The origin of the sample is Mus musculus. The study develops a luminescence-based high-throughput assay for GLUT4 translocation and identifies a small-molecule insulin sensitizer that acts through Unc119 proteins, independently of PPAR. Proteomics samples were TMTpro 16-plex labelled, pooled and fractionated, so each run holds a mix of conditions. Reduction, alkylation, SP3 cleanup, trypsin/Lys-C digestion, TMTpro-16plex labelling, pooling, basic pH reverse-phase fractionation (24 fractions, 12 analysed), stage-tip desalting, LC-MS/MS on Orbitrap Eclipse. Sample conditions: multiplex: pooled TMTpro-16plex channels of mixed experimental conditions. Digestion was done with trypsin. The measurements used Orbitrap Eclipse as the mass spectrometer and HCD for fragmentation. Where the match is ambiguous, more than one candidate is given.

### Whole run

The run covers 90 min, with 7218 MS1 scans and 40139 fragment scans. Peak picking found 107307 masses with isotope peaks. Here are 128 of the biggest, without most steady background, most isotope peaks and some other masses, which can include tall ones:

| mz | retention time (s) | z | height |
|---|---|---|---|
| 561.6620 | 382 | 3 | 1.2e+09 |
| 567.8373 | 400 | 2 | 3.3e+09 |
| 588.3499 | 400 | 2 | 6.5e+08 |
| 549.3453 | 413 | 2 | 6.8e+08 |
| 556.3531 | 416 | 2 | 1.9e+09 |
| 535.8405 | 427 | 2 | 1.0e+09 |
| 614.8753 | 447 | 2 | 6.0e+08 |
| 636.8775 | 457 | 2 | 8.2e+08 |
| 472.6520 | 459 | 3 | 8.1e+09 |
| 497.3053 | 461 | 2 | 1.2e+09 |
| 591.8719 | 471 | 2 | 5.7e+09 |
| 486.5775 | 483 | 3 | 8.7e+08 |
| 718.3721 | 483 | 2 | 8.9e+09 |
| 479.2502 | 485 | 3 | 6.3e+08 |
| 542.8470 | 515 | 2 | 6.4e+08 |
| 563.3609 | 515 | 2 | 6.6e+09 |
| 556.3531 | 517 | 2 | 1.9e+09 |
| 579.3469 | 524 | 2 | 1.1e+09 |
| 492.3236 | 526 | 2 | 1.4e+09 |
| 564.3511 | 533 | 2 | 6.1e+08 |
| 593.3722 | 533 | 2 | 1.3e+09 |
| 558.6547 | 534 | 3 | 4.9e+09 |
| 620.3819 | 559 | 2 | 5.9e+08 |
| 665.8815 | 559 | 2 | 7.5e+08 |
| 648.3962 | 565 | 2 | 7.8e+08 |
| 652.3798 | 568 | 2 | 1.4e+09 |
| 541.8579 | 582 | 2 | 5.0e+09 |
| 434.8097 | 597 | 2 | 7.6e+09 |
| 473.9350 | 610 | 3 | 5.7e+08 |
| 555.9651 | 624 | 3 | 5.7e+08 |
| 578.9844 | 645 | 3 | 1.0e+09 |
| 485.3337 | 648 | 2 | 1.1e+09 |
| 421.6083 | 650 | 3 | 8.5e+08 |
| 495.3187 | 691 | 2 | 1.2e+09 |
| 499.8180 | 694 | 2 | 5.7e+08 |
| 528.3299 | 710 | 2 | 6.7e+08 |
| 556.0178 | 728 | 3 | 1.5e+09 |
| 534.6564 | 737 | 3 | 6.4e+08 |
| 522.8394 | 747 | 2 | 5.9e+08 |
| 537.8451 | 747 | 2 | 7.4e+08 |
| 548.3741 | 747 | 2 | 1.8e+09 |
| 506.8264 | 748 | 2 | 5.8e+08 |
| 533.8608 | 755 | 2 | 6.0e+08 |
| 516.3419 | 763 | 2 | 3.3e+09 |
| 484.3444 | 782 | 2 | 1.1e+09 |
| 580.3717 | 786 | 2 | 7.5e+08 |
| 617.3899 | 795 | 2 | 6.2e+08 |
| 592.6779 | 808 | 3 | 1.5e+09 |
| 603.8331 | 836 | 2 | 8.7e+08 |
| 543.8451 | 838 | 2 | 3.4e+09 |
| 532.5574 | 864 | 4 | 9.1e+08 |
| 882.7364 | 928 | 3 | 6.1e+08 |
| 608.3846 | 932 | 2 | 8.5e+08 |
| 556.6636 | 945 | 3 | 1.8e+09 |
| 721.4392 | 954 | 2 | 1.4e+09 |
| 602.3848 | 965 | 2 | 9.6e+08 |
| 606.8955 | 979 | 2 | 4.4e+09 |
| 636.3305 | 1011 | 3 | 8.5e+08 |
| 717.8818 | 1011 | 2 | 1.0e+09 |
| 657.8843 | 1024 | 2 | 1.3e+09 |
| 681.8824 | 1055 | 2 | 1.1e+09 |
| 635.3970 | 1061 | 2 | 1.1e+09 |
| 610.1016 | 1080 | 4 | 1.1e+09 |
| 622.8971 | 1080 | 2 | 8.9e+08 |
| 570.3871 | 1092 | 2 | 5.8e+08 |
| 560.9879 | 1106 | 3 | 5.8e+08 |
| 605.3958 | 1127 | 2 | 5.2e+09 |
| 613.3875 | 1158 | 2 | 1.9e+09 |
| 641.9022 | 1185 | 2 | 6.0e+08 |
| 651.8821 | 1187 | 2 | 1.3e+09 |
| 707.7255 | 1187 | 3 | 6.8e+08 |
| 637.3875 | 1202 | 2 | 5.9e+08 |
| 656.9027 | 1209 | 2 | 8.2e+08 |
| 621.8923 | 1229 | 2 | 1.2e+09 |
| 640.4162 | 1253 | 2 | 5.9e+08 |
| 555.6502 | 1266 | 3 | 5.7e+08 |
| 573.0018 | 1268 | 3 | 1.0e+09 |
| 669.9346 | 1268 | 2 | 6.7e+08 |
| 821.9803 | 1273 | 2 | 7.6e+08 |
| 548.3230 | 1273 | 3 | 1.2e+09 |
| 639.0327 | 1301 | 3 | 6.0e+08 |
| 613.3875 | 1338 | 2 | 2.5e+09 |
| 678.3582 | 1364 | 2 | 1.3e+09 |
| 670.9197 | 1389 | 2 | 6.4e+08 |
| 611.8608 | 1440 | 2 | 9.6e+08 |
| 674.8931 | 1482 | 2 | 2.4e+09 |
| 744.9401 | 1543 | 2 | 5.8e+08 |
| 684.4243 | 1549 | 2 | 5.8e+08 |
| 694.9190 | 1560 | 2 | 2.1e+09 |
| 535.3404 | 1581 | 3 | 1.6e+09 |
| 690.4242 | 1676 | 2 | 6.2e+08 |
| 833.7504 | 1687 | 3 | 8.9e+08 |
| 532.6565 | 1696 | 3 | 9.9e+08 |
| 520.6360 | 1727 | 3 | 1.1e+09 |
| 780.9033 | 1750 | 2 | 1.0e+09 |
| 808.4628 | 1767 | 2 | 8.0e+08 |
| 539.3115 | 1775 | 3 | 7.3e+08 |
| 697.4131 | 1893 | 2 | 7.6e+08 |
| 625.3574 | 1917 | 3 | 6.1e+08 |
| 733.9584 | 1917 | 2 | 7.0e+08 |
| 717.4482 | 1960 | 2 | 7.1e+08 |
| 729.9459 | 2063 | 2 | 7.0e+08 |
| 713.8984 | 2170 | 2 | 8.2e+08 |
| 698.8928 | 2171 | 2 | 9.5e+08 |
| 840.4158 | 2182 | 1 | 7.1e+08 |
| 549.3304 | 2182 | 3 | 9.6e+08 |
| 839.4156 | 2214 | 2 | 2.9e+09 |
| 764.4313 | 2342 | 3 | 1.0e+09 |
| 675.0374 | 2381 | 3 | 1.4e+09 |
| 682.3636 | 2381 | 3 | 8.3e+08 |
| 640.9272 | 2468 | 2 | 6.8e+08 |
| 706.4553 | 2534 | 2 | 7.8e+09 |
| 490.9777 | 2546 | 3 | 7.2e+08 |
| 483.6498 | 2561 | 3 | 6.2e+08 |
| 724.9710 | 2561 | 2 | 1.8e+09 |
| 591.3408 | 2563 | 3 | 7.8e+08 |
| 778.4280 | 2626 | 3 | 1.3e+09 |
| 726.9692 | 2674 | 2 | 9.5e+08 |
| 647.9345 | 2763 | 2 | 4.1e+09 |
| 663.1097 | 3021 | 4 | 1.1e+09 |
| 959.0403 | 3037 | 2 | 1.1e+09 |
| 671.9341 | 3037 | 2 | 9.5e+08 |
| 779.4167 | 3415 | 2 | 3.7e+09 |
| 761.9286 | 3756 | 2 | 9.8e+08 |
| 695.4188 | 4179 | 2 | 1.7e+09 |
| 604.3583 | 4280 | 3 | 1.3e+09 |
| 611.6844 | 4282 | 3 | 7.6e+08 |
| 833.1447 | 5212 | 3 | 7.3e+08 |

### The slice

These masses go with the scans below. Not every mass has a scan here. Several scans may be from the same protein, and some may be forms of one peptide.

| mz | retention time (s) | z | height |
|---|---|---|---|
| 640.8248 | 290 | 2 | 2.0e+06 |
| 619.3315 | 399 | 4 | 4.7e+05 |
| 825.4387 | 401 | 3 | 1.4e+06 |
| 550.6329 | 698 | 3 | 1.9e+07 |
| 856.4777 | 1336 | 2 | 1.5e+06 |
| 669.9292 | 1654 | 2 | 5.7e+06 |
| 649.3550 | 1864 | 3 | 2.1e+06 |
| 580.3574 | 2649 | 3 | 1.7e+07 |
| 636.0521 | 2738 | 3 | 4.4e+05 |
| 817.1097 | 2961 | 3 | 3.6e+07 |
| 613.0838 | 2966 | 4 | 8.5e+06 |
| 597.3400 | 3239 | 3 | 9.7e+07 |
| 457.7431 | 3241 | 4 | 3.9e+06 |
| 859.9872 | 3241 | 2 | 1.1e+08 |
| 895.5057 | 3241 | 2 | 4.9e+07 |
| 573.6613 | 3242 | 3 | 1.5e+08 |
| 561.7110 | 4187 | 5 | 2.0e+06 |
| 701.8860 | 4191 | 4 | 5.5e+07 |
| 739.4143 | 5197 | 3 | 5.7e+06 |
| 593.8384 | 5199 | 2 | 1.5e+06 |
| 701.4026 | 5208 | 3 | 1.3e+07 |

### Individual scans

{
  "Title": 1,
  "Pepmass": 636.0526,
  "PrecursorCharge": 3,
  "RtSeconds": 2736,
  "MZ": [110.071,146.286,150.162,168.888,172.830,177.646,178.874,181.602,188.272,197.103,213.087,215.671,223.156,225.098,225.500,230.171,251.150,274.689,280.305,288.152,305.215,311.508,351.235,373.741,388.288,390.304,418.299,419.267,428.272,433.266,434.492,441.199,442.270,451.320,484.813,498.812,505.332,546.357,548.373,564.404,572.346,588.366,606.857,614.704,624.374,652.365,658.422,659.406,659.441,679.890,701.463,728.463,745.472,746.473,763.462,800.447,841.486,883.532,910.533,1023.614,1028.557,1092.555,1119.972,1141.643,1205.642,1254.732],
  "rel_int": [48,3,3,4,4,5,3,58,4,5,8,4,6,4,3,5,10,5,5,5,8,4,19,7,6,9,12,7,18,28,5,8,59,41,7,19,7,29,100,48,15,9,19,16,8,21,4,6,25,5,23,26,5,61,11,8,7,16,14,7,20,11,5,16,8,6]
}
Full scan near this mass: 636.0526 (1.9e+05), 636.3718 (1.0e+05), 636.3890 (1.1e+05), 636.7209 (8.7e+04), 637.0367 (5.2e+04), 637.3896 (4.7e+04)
Marked peaks:
* 548.373 = y2+
* 746.473 = b4+
* 442.270 = b5++
* 110.071 = immonium H
* 451.320 = y1+
* 546.357 = b2+
* 728.463 = b4-H2O+
* 659.441 = b3+
* 606.857 = b8-H2O++
* 498.812 = b6++
* 883.532 = b5+
* 572.346 = b7++
* 910.533 = y5+
* 763.462 = y4+
* 251.150 = internal-HL
* 305.215 = whole tag
* 1023.614 = y6+
* 223.156 = internal-HL-CO
* 659.406 = y3-NH3+
* 197.103 = internal-SH-CO
* 679.890 = b9++
* 274.689 = y2++
* 225.098 = internal-SH
* 658.422 = y3-H2O+
Matches:
#1 (+304.21)-QIISHLFSQPK(+304.21) (99%)

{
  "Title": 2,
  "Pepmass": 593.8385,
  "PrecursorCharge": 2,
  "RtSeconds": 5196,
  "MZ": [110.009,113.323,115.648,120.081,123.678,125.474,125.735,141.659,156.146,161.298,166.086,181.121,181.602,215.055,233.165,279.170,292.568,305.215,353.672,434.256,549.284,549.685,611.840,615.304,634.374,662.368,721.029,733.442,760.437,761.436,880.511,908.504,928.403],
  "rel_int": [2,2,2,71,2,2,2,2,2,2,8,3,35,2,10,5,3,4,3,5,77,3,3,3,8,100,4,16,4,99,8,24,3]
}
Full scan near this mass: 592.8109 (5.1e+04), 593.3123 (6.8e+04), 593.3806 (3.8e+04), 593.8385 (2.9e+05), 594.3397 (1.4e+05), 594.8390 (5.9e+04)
Marked peaks:
* 662.368 = b3+
* 761.436 = b4+
* 549.284 = b2+
* 120.081 = immonium F
* 908.504 = b5+
* 733.442 = a4+
* 880.511 = a5+
* 634.374 = a3+
* 166.086 = y1+
* 279.170 = y2+
* 434.256 = b1+
* 305.215 = whole tag
Matches:
#1 (+304.21)-EDLVFIF (99%)

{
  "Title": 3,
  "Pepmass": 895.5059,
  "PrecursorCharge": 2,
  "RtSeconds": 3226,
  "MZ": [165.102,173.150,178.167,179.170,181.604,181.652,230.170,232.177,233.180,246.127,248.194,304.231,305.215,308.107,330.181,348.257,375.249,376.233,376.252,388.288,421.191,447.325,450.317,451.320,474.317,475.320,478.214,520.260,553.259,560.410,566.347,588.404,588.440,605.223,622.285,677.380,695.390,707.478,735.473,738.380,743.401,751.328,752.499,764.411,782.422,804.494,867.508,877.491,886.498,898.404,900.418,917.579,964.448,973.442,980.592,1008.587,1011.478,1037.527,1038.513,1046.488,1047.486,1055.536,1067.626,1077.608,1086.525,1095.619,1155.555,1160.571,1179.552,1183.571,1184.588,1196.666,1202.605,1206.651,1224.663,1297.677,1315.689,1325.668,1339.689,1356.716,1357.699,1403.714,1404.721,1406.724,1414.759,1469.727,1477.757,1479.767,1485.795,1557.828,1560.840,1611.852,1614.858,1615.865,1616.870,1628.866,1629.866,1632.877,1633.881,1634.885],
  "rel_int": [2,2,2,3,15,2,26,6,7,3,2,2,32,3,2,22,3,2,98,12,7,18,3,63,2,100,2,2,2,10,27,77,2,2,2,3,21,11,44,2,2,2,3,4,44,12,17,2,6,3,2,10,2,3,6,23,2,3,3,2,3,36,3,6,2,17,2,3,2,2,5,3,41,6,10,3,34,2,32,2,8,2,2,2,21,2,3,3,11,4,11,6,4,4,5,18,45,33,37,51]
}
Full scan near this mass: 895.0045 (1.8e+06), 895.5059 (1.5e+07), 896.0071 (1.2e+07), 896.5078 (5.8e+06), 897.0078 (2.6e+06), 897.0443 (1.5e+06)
Marked peaks:
* 475.320 = b2+
* 376.252 = b1+
* 588.404 = b3+
* 451.320 = y1+
* 782.422 = y4+
* 735.473 = b4+
* 1202.605 = y7+
* 1055.536 = y6+
* 1315.689 = y8+
* 1339.689 = b9+
* 305.215 = whole tag
* 566.347 = y2+
* 1008.587 = b6+
* 348.257 = a1+
* 695.390 = y3+
* 1414.759 = y9+
* 447.325 = a2+
* 1095.619 = b7+
* 707.478 = a4+
* 1224.663 = b8+
* 560.410 = a3+
* 421.191 = internal-LFC(+57.02)
* 886.498 = precursor-H2O++
* 1206.651 = b8-H2O+
* 980.592 = a6+
* 1077.608 = b7-H2O+
* 1184.588 = y7-H2O+
* 764.411 = y4-H2O+
* 1038.513 = y6-NH3+
* 677.380 = y3-H2O+
* 1067.626 = a7+
* 1196.666 = a8+
* 308.107 = internal-FC(+57.02)
* 1037.527 = y6-H2O+
* 1297.677 = y8-H2O+
* 520.260 = internal-VLFC(+57.02)
* 877.491 = b5-H2O+
Matches:
#1 (+304.21)-AVLFC(+57.02)LSEDK(+304.21) (99%)

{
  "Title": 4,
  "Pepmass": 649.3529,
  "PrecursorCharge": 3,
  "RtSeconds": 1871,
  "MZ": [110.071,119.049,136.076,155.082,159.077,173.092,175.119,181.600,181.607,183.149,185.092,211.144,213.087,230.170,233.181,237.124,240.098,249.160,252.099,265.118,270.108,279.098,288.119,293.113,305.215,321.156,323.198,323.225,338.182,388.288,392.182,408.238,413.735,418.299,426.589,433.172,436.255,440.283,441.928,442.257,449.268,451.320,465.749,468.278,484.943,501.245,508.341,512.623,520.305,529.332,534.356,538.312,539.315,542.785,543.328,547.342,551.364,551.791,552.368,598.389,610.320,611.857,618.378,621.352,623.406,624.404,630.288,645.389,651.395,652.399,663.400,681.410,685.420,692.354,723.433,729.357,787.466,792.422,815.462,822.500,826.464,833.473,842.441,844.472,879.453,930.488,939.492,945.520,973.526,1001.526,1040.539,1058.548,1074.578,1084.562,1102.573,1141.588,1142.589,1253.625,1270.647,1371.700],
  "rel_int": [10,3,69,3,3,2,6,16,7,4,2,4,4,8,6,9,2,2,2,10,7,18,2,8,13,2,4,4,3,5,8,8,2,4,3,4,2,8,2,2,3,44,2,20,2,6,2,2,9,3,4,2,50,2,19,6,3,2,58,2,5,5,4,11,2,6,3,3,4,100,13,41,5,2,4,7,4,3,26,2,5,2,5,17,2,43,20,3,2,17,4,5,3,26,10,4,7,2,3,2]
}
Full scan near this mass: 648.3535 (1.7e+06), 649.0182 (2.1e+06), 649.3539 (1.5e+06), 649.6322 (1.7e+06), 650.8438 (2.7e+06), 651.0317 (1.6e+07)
Marked peaks:
* 652.399 = b3+
* 136.076 = immonium Y
* 552.368 = y2+
* 539.315 = b2+
* 451.320 = y1+
* 930.488 = b5+
* 681.410 = y3+
* 815.462 = b4+
* 1084.562 = b7-H2O+
* 468.278 = b1+
* 279.098 = internal-YD
* 1001.526 = b6+
* 844.472 = y4+
* 305.215 = whole tag
* 663.400 = y3-H2O+
* 1102.573 = b7+
* 265.118 = internal-TY
* 237.124 = internal-TY-CO
* 440.283 = a1+
* 392.182 = internal-LYD
* 293.113 = internal-YE
* 270.108 = internal-DAT-H2O
* 624.404 = a3+
* 826.464 = y4-H2O+
* 787.466 = a4+
* 534.356 = y2-H2O+
* 945.520 = y5+
* 1074.578 = a7+
* 155.082 = internal-AT-H2O
* 173.092 = internal-AT
* 288.119 = internal-DAT
* 413.735 = y4-H2O++
* 973.526 = precursor++
Matches:
#1 (+304.21)-YALYDATYETK(+304.21) (99%)

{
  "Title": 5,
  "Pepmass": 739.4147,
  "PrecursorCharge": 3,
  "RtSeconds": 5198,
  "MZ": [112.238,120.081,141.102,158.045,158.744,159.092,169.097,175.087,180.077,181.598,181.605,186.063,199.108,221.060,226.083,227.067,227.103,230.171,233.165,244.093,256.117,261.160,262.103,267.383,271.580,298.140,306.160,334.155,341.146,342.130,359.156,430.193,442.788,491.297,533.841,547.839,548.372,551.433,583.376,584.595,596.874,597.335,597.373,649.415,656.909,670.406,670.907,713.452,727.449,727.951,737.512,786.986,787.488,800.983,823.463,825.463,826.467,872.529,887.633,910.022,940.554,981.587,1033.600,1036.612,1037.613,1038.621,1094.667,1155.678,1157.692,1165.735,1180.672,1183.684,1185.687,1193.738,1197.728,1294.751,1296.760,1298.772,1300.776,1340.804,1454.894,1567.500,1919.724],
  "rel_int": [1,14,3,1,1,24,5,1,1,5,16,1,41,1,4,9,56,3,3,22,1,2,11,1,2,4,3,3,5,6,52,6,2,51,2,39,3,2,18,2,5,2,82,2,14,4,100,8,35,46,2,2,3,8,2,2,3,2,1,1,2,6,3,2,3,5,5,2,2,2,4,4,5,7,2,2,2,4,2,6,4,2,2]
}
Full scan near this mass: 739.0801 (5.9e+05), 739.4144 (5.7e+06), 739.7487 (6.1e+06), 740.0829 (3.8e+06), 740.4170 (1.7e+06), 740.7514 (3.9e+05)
Marked peaks:
* 670.907 = b6++
* 597.373 = b5++
* 227.103 = internal-PE
* 359.156 = y3+
* 491.297 = b3++
* 727.951 = b7++ isotope
* 199.108 = internal-PE-CO
* 547.839 = b4++
* 727.449 = b7++
* 159.092 = immonium W
* 244.093 = y2-H2O+
* 120.081 = immonium F
* 262.103 = y2+
* 800.983 = b8++
* 1193.738 = b5+
* 430.193 = y4+
* 1340.804 = b6+
* 342.130 = y3-NH3+
* 981.587 = b3+
* 1094.667 = b4+
* 341.146 = y3-H2O+
* 169.097 = internal-AP
* 298.140 = internal-APE
* 141.102 = internal-AP-CO
* 334.155 = internal-FW
* 233.165 = internal-FI-CO
* 306.160 = internal-FW-CO
* 737.512 = b1+
* 261.160 = internal-FI
Matches:
#1 (+304.21)-K(+304.21)EDLVFIFWAPEN (99%)

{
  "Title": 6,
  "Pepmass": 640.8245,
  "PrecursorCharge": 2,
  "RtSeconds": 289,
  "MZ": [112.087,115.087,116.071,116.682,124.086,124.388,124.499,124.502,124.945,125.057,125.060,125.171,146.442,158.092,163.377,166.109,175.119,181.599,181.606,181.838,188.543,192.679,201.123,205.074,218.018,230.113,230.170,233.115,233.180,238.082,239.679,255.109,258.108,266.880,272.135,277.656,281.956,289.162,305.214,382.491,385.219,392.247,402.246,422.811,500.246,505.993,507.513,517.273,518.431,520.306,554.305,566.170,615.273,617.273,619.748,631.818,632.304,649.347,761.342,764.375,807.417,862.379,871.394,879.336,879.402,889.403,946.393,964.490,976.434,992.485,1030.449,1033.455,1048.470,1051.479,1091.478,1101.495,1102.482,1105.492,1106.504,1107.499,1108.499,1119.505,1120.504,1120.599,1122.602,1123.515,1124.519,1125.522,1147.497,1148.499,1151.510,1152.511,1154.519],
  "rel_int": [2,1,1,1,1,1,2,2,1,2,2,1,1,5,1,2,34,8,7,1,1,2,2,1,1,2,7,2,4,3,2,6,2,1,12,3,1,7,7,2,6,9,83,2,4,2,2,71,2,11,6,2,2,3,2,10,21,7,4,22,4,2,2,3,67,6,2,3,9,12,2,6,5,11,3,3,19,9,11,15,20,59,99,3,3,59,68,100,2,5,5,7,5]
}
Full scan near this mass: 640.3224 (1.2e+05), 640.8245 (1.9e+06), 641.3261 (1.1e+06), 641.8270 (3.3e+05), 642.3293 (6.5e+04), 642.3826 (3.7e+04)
Marked peaks:
* 402.246 = y3+
* 517.273 = y4+
* 879.402 = b5+
* 175.119 = y1+
* 764.375 = b4+
* 632.304 = y5+
* 272.135 = y2-NH3+
* 992.485 = b6+
* 520.306 = b2+
* 631.818 = precursor-H2O++
* 392.247 = b1+
* 649.347 = b3+
* 305.214 = whole tag
* 289.162 = y2+
* 889.403 = y7+
* 385.219 = y3-NH3+
* 158.092 = y1-NH3+
* 500.246 = y4-NH3+
* 761.342 = y6+
* 964.490 = a6+
* 871.394 = y7-H2O+
* 615.273 = y5-NH3+
* 862.379 = b5-NH3+
* 112.087 = immonium R-NH3
Matches:
#1 (+304.21)-SQEDDLNR (99%)

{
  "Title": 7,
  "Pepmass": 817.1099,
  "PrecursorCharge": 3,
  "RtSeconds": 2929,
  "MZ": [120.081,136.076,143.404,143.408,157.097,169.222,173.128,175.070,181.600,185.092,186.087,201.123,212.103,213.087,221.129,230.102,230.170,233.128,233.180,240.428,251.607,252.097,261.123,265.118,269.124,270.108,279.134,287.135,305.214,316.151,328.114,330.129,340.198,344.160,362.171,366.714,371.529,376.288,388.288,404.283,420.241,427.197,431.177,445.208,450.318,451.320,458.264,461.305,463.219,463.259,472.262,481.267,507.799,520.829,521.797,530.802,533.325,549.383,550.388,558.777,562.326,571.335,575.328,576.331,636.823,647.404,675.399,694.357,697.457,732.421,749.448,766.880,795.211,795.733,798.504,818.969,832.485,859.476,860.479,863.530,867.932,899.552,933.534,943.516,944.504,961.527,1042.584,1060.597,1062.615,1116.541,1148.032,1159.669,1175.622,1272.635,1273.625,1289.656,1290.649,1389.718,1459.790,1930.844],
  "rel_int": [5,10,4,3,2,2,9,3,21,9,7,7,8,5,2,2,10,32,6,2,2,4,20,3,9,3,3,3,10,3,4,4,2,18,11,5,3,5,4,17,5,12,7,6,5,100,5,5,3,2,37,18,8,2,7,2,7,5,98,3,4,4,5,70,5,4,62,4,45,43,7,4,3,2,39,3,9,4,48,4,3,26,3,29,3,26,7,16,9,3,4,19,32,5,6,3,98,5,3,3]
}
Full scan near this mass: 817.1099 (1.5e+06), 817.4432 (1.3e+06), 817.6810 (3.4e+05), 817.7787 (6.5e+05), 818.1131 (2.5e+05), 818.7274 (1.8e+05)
Marked peaks:
* 451.320 = y1+
* 1290.649 = b10+
* 550.388 = y2+
* 576.331 = b3+
* 675.399 = b4+
* 860.479 = b6+
* 697.457 = y3+
* 732.421 = b5+
* 798.504 = y4+
* 233.128 = internal-PY-CO
* 1175.622 = b9+
* 943.516 = b7-H2O+
* 899.552 = y5+
* 961.527 = b7+
* 261.123 = internal-PY
* 1159.669 = y7+
* 344.160 = internal-PYT-H2O
* 404.283 = b1+
* 1060.597 = b8+
* 362.171 = internal-PYT
* 305.214 = whole tag
* 136.076 = immonium Y
* 185.092 = internal-DP-CO
* 832.485 = a6+
* 1062.615 = y6+
* 269.124 = internal-GQT-H2O
* 173.128 = internal-TV-CO
* 1042.584 = b8-H2O+
* 201.123 = internal-TV
* 431.177 = internal-TVDD
* 186.087 = internal-GQ
* 1273.625 = b10-NH3+
* 461.305 = b2+
* 213.087 = internal-DP
* 1389.718 = y9+
* 120.081 = immonium F
* 1272.635 = b10-H2O+
* 376.288 = a1+
* 647.404 = a4+
* 571.335 = y7-H2O++
* 330.129 = internal-VDD
* 328.114 = internal-DDP
* 316.151 = internal-TVD
* 287.135 = internal-GQT
* 933.534 = a7+
* 463.219 = internal-PYTT
* 944.504 = b7-NH3+
* 265.118 = internal-YT
* 157.097 = internal-VG
Matches:
#1 (+304.21)-VGDVGQTVDDPYTTFVK(+304.21) (99%)

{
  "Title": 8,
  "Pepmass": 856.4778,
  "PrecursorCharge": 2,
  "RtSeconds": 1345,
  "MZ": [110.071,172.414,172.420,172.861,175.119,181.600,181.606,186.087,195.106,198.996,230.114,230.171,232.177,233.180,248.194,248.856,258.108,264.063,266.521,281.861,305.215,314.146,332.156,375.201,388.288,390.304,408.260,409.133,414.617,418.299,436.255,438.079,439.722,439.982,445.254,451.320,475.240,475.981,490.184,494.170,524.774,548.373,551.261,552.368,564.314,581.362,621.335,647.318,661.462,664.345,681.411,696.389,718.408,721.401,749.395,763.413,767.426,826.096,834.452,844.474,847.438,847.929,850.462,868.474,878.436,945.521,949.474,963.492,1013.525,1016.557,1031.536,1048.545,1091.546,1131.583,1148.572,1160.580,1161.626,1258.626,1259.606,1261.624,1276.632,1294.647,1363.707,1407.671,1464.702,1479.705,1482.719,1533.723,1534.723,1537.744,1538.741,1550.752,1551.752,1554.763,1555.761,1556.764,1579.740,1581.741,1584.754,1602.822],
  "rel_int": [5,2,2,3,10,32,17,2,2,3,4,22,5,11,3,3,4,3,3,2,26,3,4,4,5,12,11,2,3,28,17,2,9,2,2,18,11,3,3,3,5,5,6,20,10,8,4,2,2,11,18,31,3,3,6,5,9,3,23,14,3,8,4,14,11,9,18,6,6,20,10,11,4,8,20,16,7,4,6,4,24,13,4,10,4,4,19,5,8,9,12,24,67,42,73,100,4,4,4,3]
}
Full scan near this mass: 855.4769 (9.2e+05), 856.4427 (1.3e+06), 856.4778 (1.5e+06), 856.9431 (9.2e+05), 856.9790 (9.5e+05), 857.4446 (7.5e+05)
Relative to scan 4, this peptide measures about 234.10 Da lighter. Recurring here: scan 4's y1+, y2+, y3+, y4+ and y5+. Shifted by that mass: scan 4's b3+ to 418.299 (b1+ here), b4+ to 581.362 (b2+ here), b5+ to 696.389 (b3+ here), b6+ to 767.426 (b4+ here), b7+ to 868.474 (b5+ here).
Marked peaks:
* 696.389 = b3+
* 418.299 = b1+
* 305.215 = whole tag
* 1276.632 = y8-H2O+
* 552.368 = y2+
* 1016.557 = y6+
* 681.411 = y3+
* 451.320 = y1+
* 1160.580 = b7+
* 868.474 = b5+
* 844.474 = y4+
* 1294.647 = y8+
* 390.304 = a1+
* 1031.536 = b6+
* 945.521 = y5+
* 767.426 = b4+
* 581.362 = b2+
* 1131.583 = y7+
* 1013.525 = b6-H2O+
* 850.462 = b5-H2O+
* 1261.624 = b8+
Matches:
#1 (+304.21)-LYDATYETK(+304.21) (99%)

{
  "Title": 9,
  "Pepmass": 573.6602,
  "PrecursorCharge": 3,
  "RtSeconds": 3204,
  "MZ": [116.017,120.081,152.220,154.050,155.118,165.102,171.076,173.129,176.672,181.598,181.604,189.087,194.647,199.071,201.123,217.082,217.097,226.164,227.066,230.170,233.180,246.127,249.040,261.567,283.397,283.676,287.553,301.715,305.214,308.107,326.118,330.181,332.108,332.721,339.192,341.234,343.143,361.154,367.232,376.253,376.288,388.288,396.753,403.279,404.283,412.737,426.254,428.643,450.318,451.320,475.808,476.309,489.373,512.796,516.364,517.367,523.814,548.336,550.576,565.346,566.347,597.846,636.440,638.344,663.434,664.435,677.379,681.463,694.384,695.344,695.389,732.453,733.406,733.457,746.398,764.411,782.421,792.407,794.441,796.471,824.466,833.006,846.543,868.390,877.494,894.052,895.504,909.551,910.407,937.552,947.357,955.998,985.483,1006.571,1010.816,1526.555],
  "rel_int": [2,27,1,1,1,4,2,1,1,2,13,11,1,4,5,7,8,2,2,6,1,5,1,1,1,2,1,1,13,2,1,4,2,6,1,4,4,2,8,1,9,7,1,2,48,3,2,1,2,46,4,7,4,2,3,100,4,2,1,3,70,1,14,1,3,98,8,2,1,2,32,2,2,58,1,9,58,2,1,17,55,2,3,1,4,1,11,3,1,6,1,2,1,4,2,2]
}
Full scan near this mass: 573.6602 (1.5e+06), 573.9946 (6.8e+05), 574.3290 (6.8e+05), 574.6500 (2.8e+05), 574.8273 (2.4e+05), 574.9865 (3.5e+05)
Against scan 3, this peptide measures about 71.04 Da lighter. The two peak together, so the shorter may have broken off the longer in the ion source. The peaks in common include scan 3's y1+, y2+, y3+ and y4+. Shifted by that mass: scan 3's b2+ to 404.283 (b1+ here), b3+ to 517.367 (b2+ here), b4+ to 664.435 (b3+ here), b6+ to 937.552 (b5+ here).
Marked peaks:
* 517.367 = b2+
* 664.435 = b3+
* 566.347 = y2+
* 782.421 = y4+
* 824.466 = b4+
* 404.283 = b1+
* 451.320 = y1+
* 695.389 = y3+
* 120.081 = immonium F
* 796.471 = a4+
* 636.440 = a3+
* 305.214 = whole tag
* 895.504 = y5+
* 189.087 = internal-SE-CO
* 764.411 = y4-H2O+
* 376.288 = a1+
* 677.379 = y3-H2O+
* 217.082 = internal-SE
* 937.552 = b5+
* 201.123 = internal-LS
* 343.143 = internal-C(+57.02)LS-H2O
* 1006.571 = b6-H2O+
* 877.494 = y5-H2O+
* 199.071 = internal-SE-H2O
* 489.373 = a2+
* 909.551 = a5+
* 226.164 = y1++
* 308.107 = internal-FC(+57.02)
* 361.154 = internal-C(+57.02)LS
* 548.336 = y2-H2O+
* 332.108 = internal-SED
* 283.676 = y2++
* 173.129 = internal-LS-CO
* 339.192 = y3-H2O++
Matches:
#1 (+304.21)-VLFC(+57.02)LSEDK(+304.21) (99%)

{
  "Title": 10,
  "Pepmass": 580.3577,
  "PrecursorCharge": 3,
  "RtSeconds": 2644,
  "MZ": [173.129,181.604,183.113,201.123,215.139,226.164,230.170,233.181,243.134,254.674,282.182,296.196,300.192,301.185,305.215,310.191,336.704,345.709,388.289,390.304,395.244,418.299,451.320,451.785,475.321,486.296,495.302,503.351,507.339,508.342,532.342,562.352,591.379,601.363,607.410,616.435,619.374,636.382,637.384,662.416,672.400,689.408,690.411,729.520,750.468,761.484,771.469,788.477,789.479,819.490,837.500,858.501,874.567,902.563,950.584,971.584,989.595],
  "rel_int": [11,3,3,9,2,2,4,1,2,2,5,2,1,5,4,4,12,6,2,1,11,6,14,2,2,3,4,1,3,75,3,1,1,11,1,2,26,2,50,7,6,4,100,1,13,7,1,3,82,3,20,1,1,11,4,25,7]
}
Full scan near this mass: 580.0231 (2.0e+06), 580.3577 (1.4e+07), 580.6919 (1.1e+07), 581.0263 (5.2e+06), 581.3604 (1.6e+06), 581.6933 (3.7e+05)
Marked peaks:
* 690.411 = b5+
* 789.479 = b6+
* 508.342 = y2+
* 637.384 = y3+
* 619.374 = b4+
* 971.584 = b8-H2O+
* 837.500 = y5+
* 451.320 = y1+
* 750.468 = y4+
* 902.563 = b7+
* 601.363 = b4-H2O+
* 173.129 = internal-IS-CO
* 201.123 = internal-IS
* 761.484 = a6+
* 662.416 = a5+
* 989.595 = b8+
* 672.400 = b5-H2O+
* 418.299 = b1+
* 282.182 = internal-VIS-H2O
* 950.584 = y6+
* 305.215 = whole tag
* 310.191 = y3-H2O++
* 183.113 = internal-IS-H2O
* 532.342 = b3+
* 819.490 = y5-H2O+
* 243.134 = internal-LE
* 226.164 = y1++
* 215.139 = internal-LE-CO
* 254.674 = y2++
* 475.321 = b2+
* 771.469 = b6-H2O+
* 591.379 = a4+
* 390.304 = a1+
* 874.567 = a7+
* 300.192 = internal-VIS
Matches:
#1 (+304.21)-LGGSAVISLEGK(+304.21) (99%)

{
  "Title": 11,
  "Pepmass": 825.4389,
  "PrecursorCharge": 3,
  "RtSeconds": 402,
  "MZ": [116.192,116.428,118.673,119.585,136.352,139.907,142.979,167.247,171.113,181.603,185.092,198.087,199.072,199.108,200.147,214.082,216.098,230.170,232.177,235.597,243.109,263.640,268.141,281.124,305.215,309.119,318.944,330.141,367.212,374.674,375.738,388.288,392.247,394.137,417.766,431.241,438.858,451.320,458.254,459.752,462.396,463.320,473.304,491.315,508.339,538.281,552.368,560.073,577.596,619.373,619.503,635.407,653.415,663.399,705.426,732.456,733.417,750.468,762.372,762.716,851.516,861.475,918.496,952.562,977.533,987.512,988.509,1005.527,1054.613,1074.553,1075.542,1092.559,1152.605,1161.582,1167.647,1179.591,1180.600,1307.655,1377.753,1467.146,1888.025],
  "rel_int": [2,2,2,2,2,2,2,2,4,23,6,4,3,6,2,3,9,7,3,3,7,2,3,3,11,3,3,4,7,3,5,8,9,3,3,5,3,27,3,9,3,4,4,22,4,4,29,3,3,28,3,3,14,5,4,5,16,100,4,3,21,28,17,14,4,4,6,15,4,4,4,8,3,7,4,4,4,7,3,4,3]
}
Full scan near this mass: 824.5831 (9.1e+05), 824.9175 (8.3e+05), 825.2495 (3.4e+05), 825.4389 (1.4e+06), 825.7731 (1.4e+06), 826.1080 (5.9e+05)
Marked peaks:
* 750.468 = y4+
* 552.368 = y2+
* 619.373 = b3+
* 861.475 = b5+
* 451.320 = y1+
* 491.315 = b2+
* 851.516 = y5+
* 918.496 = b6+
* 733.417 = b4+
* 1005.527 = b7+
* 653.415 = y3+
* 952.562 = y6+
* 305.215 = whole tag
* 392.247 = b1+
* 216.098 = internal-SQ
* 1092.559 = b8+
* 1161.582 = b9-H2O+
* 243.109 = internal-QN
* 1307.655 = b10+
* 988.509 = b7-NH3+
* 199.108 = internal-TP
* 375.738 = y4++
* 732.456 = y4-H2O+
* 1180.600 = b9+ isotope
* 1075.542 = b8-NH3+
* 1179.591 = b9+
* 330.141 = internal-SQN
* 463.320 = a2+
* 1167.647 = y8+
* 705.426 = a4+
* 171.113 = internal-TP-CO
* 977.533 = a7+
* 1074.553 = b8-H2O+
* 987.512 = b7-H2O+
* 473.304 = b2-H2O+
* 198.087 = internal-SQ-H2O
* 635.407 = y3-H2O+
Matches:
#1 (+304.21)-SVQNQGSSSQNTTTPTTK(+304.21) (99%)

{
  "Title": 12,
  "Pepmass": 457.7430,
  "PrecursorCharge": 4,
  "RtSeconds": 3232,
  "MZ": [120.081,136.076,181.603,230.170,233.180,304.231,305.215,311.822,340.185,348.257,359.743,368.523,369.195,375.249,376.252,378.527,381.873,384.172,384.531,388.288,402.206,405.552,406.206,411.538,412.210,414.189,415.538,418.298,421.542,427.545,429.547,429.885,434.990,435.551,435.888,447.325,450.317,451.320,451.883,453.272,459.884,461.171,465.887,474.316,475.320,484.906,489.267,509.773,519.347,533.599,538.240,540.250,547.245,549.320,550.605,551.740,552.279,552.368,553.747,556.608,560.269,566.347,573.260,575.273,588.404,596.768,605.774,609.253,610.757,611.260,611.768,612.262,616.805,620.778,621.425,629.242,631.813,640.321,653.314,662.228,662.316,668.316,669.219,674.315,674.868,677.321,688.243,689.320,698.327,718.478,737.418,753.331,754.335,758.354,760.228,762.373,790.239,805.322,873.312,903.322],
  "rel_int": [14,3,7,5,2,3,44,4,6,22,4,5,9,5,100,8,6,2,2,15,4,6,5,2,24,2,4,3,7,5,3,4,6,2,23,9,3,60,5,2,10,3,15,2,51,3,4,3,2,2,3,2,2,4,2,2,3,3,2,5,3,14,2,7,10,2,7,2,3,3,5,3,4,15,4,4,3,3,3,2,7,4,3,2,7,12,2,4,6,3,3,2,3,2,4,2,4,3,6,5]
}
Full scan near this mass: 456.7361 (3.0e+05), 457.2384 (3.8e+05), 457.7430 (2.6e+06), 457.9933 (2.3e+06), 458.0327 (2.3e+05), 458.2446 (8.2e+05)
Compared with scan 3, the neutral mass is about 37.95 Da heavier. Shared peaks include scan 3's b1+, b2+, b3+, y1+ and y2+.
Marked peaks:
* 376.252 = b1+
* 451.320 = y1+
* 475.320 = b2+
* 305.215 = whole tag
* 348.257 = a1+
* 620.778 = y7++
* 120.081 = immonium F
* 566.347 = y2+
* 677.321 = y8++
* 588.404 = b3+
* 447.325 = a2+
* 611.768 = y7-H2O++
* 549.320 = y2-NH3+
* 668.316 = y8-H2O++
* 612.262 = y7-NH3++
* 538.240 = y6-H2O++
* 547.245 = y6++
Matches:
#1 (+304.21)-AVLFC(+57.02)LSEDK(+304.21) plus a calcium ion in place of two protons (+37.947 Da), site not determined (90%)

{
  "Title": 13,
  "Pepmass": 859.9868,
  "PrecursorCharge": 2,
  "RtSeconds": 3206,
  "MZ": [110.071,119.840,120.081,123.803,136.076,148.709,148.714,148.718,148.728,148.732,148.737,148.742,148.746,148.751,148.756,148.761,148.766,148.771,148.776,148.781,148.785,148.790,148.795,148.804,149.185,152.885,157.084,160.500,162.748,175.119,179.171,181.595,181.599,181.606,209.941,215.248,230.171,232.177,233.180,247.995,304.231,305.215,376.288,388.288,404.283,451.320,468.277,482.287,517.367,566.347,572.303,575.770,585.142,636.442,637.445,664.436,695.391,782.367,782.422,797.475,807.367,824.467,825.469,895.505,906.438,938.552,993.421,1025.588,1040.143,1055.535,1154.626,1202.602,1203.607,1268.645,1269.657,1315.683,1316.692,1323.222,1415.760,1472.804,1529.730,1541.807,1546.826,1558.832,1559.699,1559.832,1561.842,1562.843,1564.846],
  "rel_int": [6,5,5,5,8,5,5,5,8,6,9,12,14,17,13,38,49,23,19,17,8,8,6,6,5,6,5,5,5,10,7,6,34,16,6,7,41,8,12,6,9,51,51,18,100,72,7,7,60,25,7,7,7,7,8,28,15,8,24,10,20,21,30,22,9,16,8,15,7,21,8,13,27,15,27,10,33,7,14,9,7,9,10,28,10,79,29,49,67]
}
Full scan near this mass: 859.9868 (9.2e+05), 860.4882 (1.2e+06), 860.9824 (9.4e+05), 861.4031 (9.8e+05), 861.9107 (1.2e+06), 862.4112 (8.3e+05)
The same neutral mass as scan 9, in a different charge state and at about the same time. Recurring here: scan 9's b2+, b3+, b4+, y1+, y2+, y3+, y4+ and y5+.
Marked peaks:
* 404.283 = b1+
* 451.320 = y1+
* 517.367 = b2+
* 305.215 = whole tag
* 376.288 = a1+
* 664.436 = b3+
* 566.347 = y2+
* 782.422 = y4+
* 895.505 = y5+
* 1055.535 = y6+
* 824.467 = b4+
* 1268.645 = b8+
* 695.391 = y3+
* 1202.602 = y7+
* 1315.683 = y8+
* 636.442 = a3+
* 120.081 = immonium F
Matches:
#1 (+304.21)-VLFC(+57.02)LSEDK(+304.21) (99%)

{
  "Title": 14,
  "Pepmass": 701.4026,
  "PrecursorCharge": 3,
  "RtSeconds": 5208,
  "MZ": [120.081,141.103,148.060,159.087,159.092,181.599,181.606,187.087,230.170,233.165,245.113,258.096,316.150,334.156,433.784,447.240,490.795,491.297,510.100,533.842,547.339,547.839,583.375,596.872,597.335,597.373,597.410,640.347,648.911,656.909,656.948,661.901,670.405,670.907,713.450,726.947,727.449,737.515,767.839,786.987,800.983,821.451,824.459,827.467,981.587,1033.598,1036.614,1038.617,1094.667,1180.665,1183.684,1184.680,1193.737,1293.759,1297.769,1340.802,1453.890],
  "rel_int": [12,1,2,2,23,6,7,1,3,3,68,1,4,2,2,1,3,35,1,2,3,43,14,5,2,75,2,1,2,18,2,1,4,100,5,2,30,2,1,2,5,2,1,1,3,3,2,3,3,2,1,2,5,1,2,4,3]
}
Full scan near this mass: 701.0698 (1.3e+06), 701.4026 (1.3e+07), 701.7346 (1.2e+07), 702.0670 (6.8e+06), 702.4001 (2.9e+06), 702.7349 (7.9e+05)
Against scan 5, the neutral mass is about 114.04 Da lighter. Recurring here: scan 5's b4+, b4++, b5+, b5++, b6+, b6++, b7++ and b8++. Moved by the same mass: that scan's y3+ to 245.113 (y2+ here), y4+ to 316.150 (y3+ here).
Marked peaks:
* 670.907 = b6++
* 597.373 = b5++
* 245.113 = y2+
* 547.839 = b4++
* 491.297 = b3++
* 727.449 = b7++
* 159.092 = immonium W
* 120.081 = immonium F
* 1193.737 = b5+
* 800.983 = b8++
* 316.150 = y3+
* 1340.802 = b6+
* 1094.667 = b4+
* 981.587 = b3+
* 1453.890 = b7+
* 433.784 = b2++
* 737.515 = b1+
* 334.156 = internal-FW
* 148.060 = y1+
* 661.901 = b6-H2O++
* 447.240 = internal-IFW
Matches:
#1 (+304.21)-K(+304.21)EDLVFIFWAPE (99%)

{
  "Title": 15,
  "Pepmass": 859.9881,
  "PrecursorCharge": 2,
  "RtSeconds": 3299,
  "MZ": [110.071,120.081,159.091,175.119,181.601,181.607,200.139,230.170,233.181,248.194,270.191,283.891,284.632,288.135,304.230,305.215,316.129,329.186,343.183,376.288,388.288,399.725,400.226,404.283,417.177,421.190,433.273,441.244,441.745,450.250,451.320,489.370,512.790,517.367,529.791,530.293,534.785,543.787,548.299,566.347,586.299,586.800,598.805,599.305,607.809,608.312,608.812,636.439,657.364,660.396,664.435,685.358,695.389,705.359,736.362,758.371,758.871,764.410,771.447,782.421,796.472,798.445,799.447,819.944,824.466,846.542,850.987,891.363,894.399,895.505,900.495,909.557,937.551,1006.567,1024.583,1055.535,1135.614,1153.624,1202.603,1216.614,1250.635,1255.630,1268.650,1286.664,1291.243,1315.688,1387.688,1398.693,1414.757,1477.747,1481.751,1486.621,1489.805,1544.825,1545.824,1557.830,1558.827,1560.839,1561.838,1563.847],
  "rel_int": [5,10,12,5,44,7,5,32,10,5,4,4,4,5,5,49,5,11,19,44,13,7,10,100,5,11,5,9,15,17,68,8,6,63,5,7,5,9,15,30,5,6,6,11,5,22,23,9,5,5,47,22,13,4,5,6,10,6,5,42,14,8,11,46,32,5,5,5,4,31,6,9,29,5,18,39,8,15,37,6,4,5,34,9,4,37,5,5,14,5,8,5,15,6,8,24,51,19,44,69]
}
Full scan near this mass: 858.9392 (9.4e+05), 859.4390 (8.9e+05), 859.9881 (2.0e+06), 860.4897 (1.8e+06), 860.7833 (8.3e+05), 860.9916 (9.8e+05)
Same precursor as scan 13, but 2 min later. Recurring here: scan 13's y1+, y2+, y3+, y4+, y5+, y6+, y7+ and y8+.
Marked peaks:
* 404.283 = b1+
* 451.320 = y1+
* 517.367 = b2+
* 305.215 = whole tag
* 664.435 = b3+
* 376.288 = a1+
* 782.421 = y4+
* 1055.535 = y6+
* 1202.603 = y7+
* 1315.688 = y8+
* 1268.650 = b8+
* 824.466 = b4+
* 895.505 = y5+
* 566.347 = y2+
* 937.551 = b5+
* 1024.583 = b6+
* 1153.624 = b7+
* 796.472 = a4+
* 695.389 = y3+
* 421.190 = internal-LFC(+57.02)
* 120.081 = immonium F
* 909.557 = a5+
* 636.439 = a3+
* 489.370 = a2+
* 1135.614 = b7-H2O+
* 764.410 = y4-H2O+
* 1006.567 = b6-H2O+
* 850.987 = precursor-H2O++
* 1250.635 = b8-H2O+
Matches:
#1 (+304.21)-VLFC(+57.02)LSEDK(+304.21) (99%)

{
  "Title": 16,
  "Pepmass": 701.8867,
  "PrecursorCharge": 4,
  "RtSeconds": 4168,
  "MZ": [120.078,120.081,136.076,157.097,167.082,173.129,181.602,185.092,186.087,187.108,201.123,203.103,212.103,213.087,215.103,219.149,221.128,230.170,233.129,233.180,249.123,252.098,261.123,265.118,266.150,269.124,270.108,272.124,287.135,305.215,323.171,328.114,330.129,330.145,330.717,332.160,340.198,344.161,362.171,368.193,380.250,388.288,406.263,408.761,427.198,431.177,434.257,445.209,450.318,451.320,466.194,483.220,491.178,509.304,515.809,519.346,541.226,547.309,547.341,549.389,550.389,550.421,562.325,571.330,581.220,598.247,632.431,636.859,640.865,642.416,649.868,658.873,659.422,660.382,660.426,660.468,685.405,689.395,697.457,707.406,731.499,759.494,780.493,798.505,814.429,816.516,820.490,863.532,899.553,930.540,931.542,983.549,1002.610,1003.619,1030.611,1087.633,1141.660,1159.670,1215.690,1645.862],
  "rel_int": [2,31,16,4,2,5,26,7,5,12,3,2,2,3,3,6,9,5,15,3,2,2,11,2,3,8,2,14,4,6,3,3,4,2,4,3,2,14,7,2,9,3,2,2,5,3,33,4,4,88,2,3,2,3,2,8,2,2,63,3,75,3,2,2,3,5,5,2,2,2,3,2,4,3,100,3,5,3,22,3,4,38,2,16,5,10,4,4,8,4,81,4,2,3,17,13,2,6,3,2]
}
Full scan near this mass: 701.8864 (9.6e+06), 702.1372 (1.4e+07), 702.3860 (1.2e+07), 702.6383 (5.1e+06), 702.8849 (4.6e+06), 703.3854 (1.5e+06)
Relative to scan 7, the neutral mass is about 355.21 Da heavier. Recurring here: that scan's y1+, y2+, y3+, y4+, y5+ and y7+. Moved by the same mass: scan 7's b1+ to 759.494 (b4+ here), b2+ to 816.516 (b5+ here), b3+ to 931.542 (b6+ here), b4+ to 1030.611 (b7+ here), b5+ to 1087.633 (b8+ here).
Marked peaks:
* 660.426 = b3+
* 451.320 = y1+
* 931.542 = b6+
* 550.389 = y2+
* 547.341 = b2+
* 759.494 = b4+
* 434.257 = b1+
* 120.081 = immonium F
* 697.457 = y3+
* 1030.611 = b7+
* 798.505 = y4+
* 136.076 = immonium Y
* 233.129 = internal-PY-CO
* 272.124 = internal-VGD
* 344.161 = internal-PYT-H2O
* 1087.633 = b8+
* 187.108 = internal-DV-CO
* 261.123 = internal-PY
* 816.516 = b5+
* 221.128 = internal-TF-CO
* 269.124 = internal-GQT-H2O
* 899.553 = y5+
* 519.346 = a2+
* 185.092 = internal-DP-CO
* 362.171 = internal-PYT
* 305.215 = whole tag
* 1159.670 = y7+
* 173.129 = internal-TV-CO
* 186.087 = internal-GQ
* 632.431 = a3+
* 157.097 = internal-VG
* 287.135 = internal-GQT
* 731.499 = a4+
* 330.129 = internal-VDD
* 201.123 = internal-TV
* 328.114 = internal-DDP
* 213.087 = internal-DP
* 431.177 = internal-TVDD
* 1215.690 = b9+
* 215.103 = internal-DV
* 780.493 = y4-H2O+
* 249.123 = internal-TF
* 406.263 = a1+
* 1645.862 = b13+
* 265.118 = internal-YT
* 203.103 = internal-TT
* 491.178 = internal-DDPY
* 642.416 = b3-H2O+
* 571.330 = y7-H2O++
* 1002.610 = a7+
* 1141.660 = y7-H2O+
Matches:
#1 (+304.21)-EILVGDVGQTVDDPYTTFVK(+304.21) (99%)

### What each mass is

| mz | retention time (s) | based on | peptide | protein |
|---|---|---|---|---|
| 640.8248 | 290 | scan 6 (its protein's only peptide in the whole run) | (+304.21)-SQEDDLNR | Eps15l1 (rests on one peptide) |
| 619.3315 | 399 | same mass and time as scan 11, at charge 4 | (+304.21)-SVQNQGSSSQNTTTPTTK(+304.21) | Inf2 |
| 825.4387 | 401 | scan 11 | (+304.21)-SVQNQGSSSQNTTTPTTK(+304.21) | Inf2 |
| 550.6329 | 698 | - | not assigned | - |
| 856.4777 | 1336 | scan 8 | (+304.21)-LYDATYETK(+304.21) | Cfl1 (or a close relative) |
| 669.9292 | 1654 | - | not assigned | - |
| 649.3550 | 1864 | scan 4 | (+304.21)-YALYDATYETK(+304.21) | Cfl1 (or a close relative) |
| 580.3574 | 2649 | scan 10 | (+304.21)-LGGSAVISLEGK(+304.21) | Cfl1 |
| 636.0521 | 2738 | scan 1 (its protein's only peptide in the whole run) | (+304.21)-QIISHLFSQPK(+304.21) | Nup160 (rests on one peptide) |
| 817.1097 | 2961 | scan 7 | (+304.21)-VGDVGQTVDDPYTTFVK(+304.21) | Cfl1 |
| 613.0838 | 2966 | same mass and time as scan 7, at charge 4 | (+304.21)-VGDVGQTVDDPYTTFVK(+304.21) | Cfl1 |
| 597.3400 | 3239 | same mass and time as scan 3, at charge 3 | (+304.21)-AVLFC(+57.02)LSEDK(+304.21) | Cfl1 |
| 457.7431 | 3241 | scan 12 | (+304.21)-AVLFC(+57.02)LSEDK(+304.21) + a calcium ion in place of two protons (+37.947 Da) (site open) | Cfl1 |
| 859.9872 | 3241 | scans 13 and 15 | (+304.21)-VLFC(+57.02)LSEDK(+304.21) | Cfl1 |
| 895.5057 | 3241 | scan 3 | (+304.21)-AVLFC(+57.02)LSEDK(+304.21) | Cfl1 |
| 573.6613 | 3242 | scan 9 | (+304.21)-VLFC(+57.02)LSEDK(+304.21) | Cfl1 |
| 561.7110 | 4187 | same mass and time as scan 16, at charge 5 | (+304.21)-EILVGDVGQTVDDPYTTFVK(+304.21) | Cfl1 |
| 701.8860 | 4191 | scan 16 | (+304.21)-EILVGDVGQTVDDPYTTFVK(+304.21) | Cfl1 |
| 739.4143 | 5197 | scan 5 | (+304.21)-K(+304.21)EDLVFIFWAPEN | Cfl1 |
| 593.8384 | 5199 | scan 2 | (+304.21)-EDLVFIF | Cfl1 (or a close relative) |
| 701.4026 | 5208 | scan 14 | (+304.21)-K(+304.21)EDLVFIFWAPE | Cfl1 (or a close relative) |

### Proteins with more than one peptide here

- Scans 2, 3, 4, 5, 7, 8, 9, 10, 12, 13, 14, 15 and 16: 10 peptides of Cofilin-1 (Cfl1, P18760). These scans cover residues 35-44, 54-73, 82-92, 96-108 and 153-164 of its 166 residues. 4 of the peptides could also come from a close relative.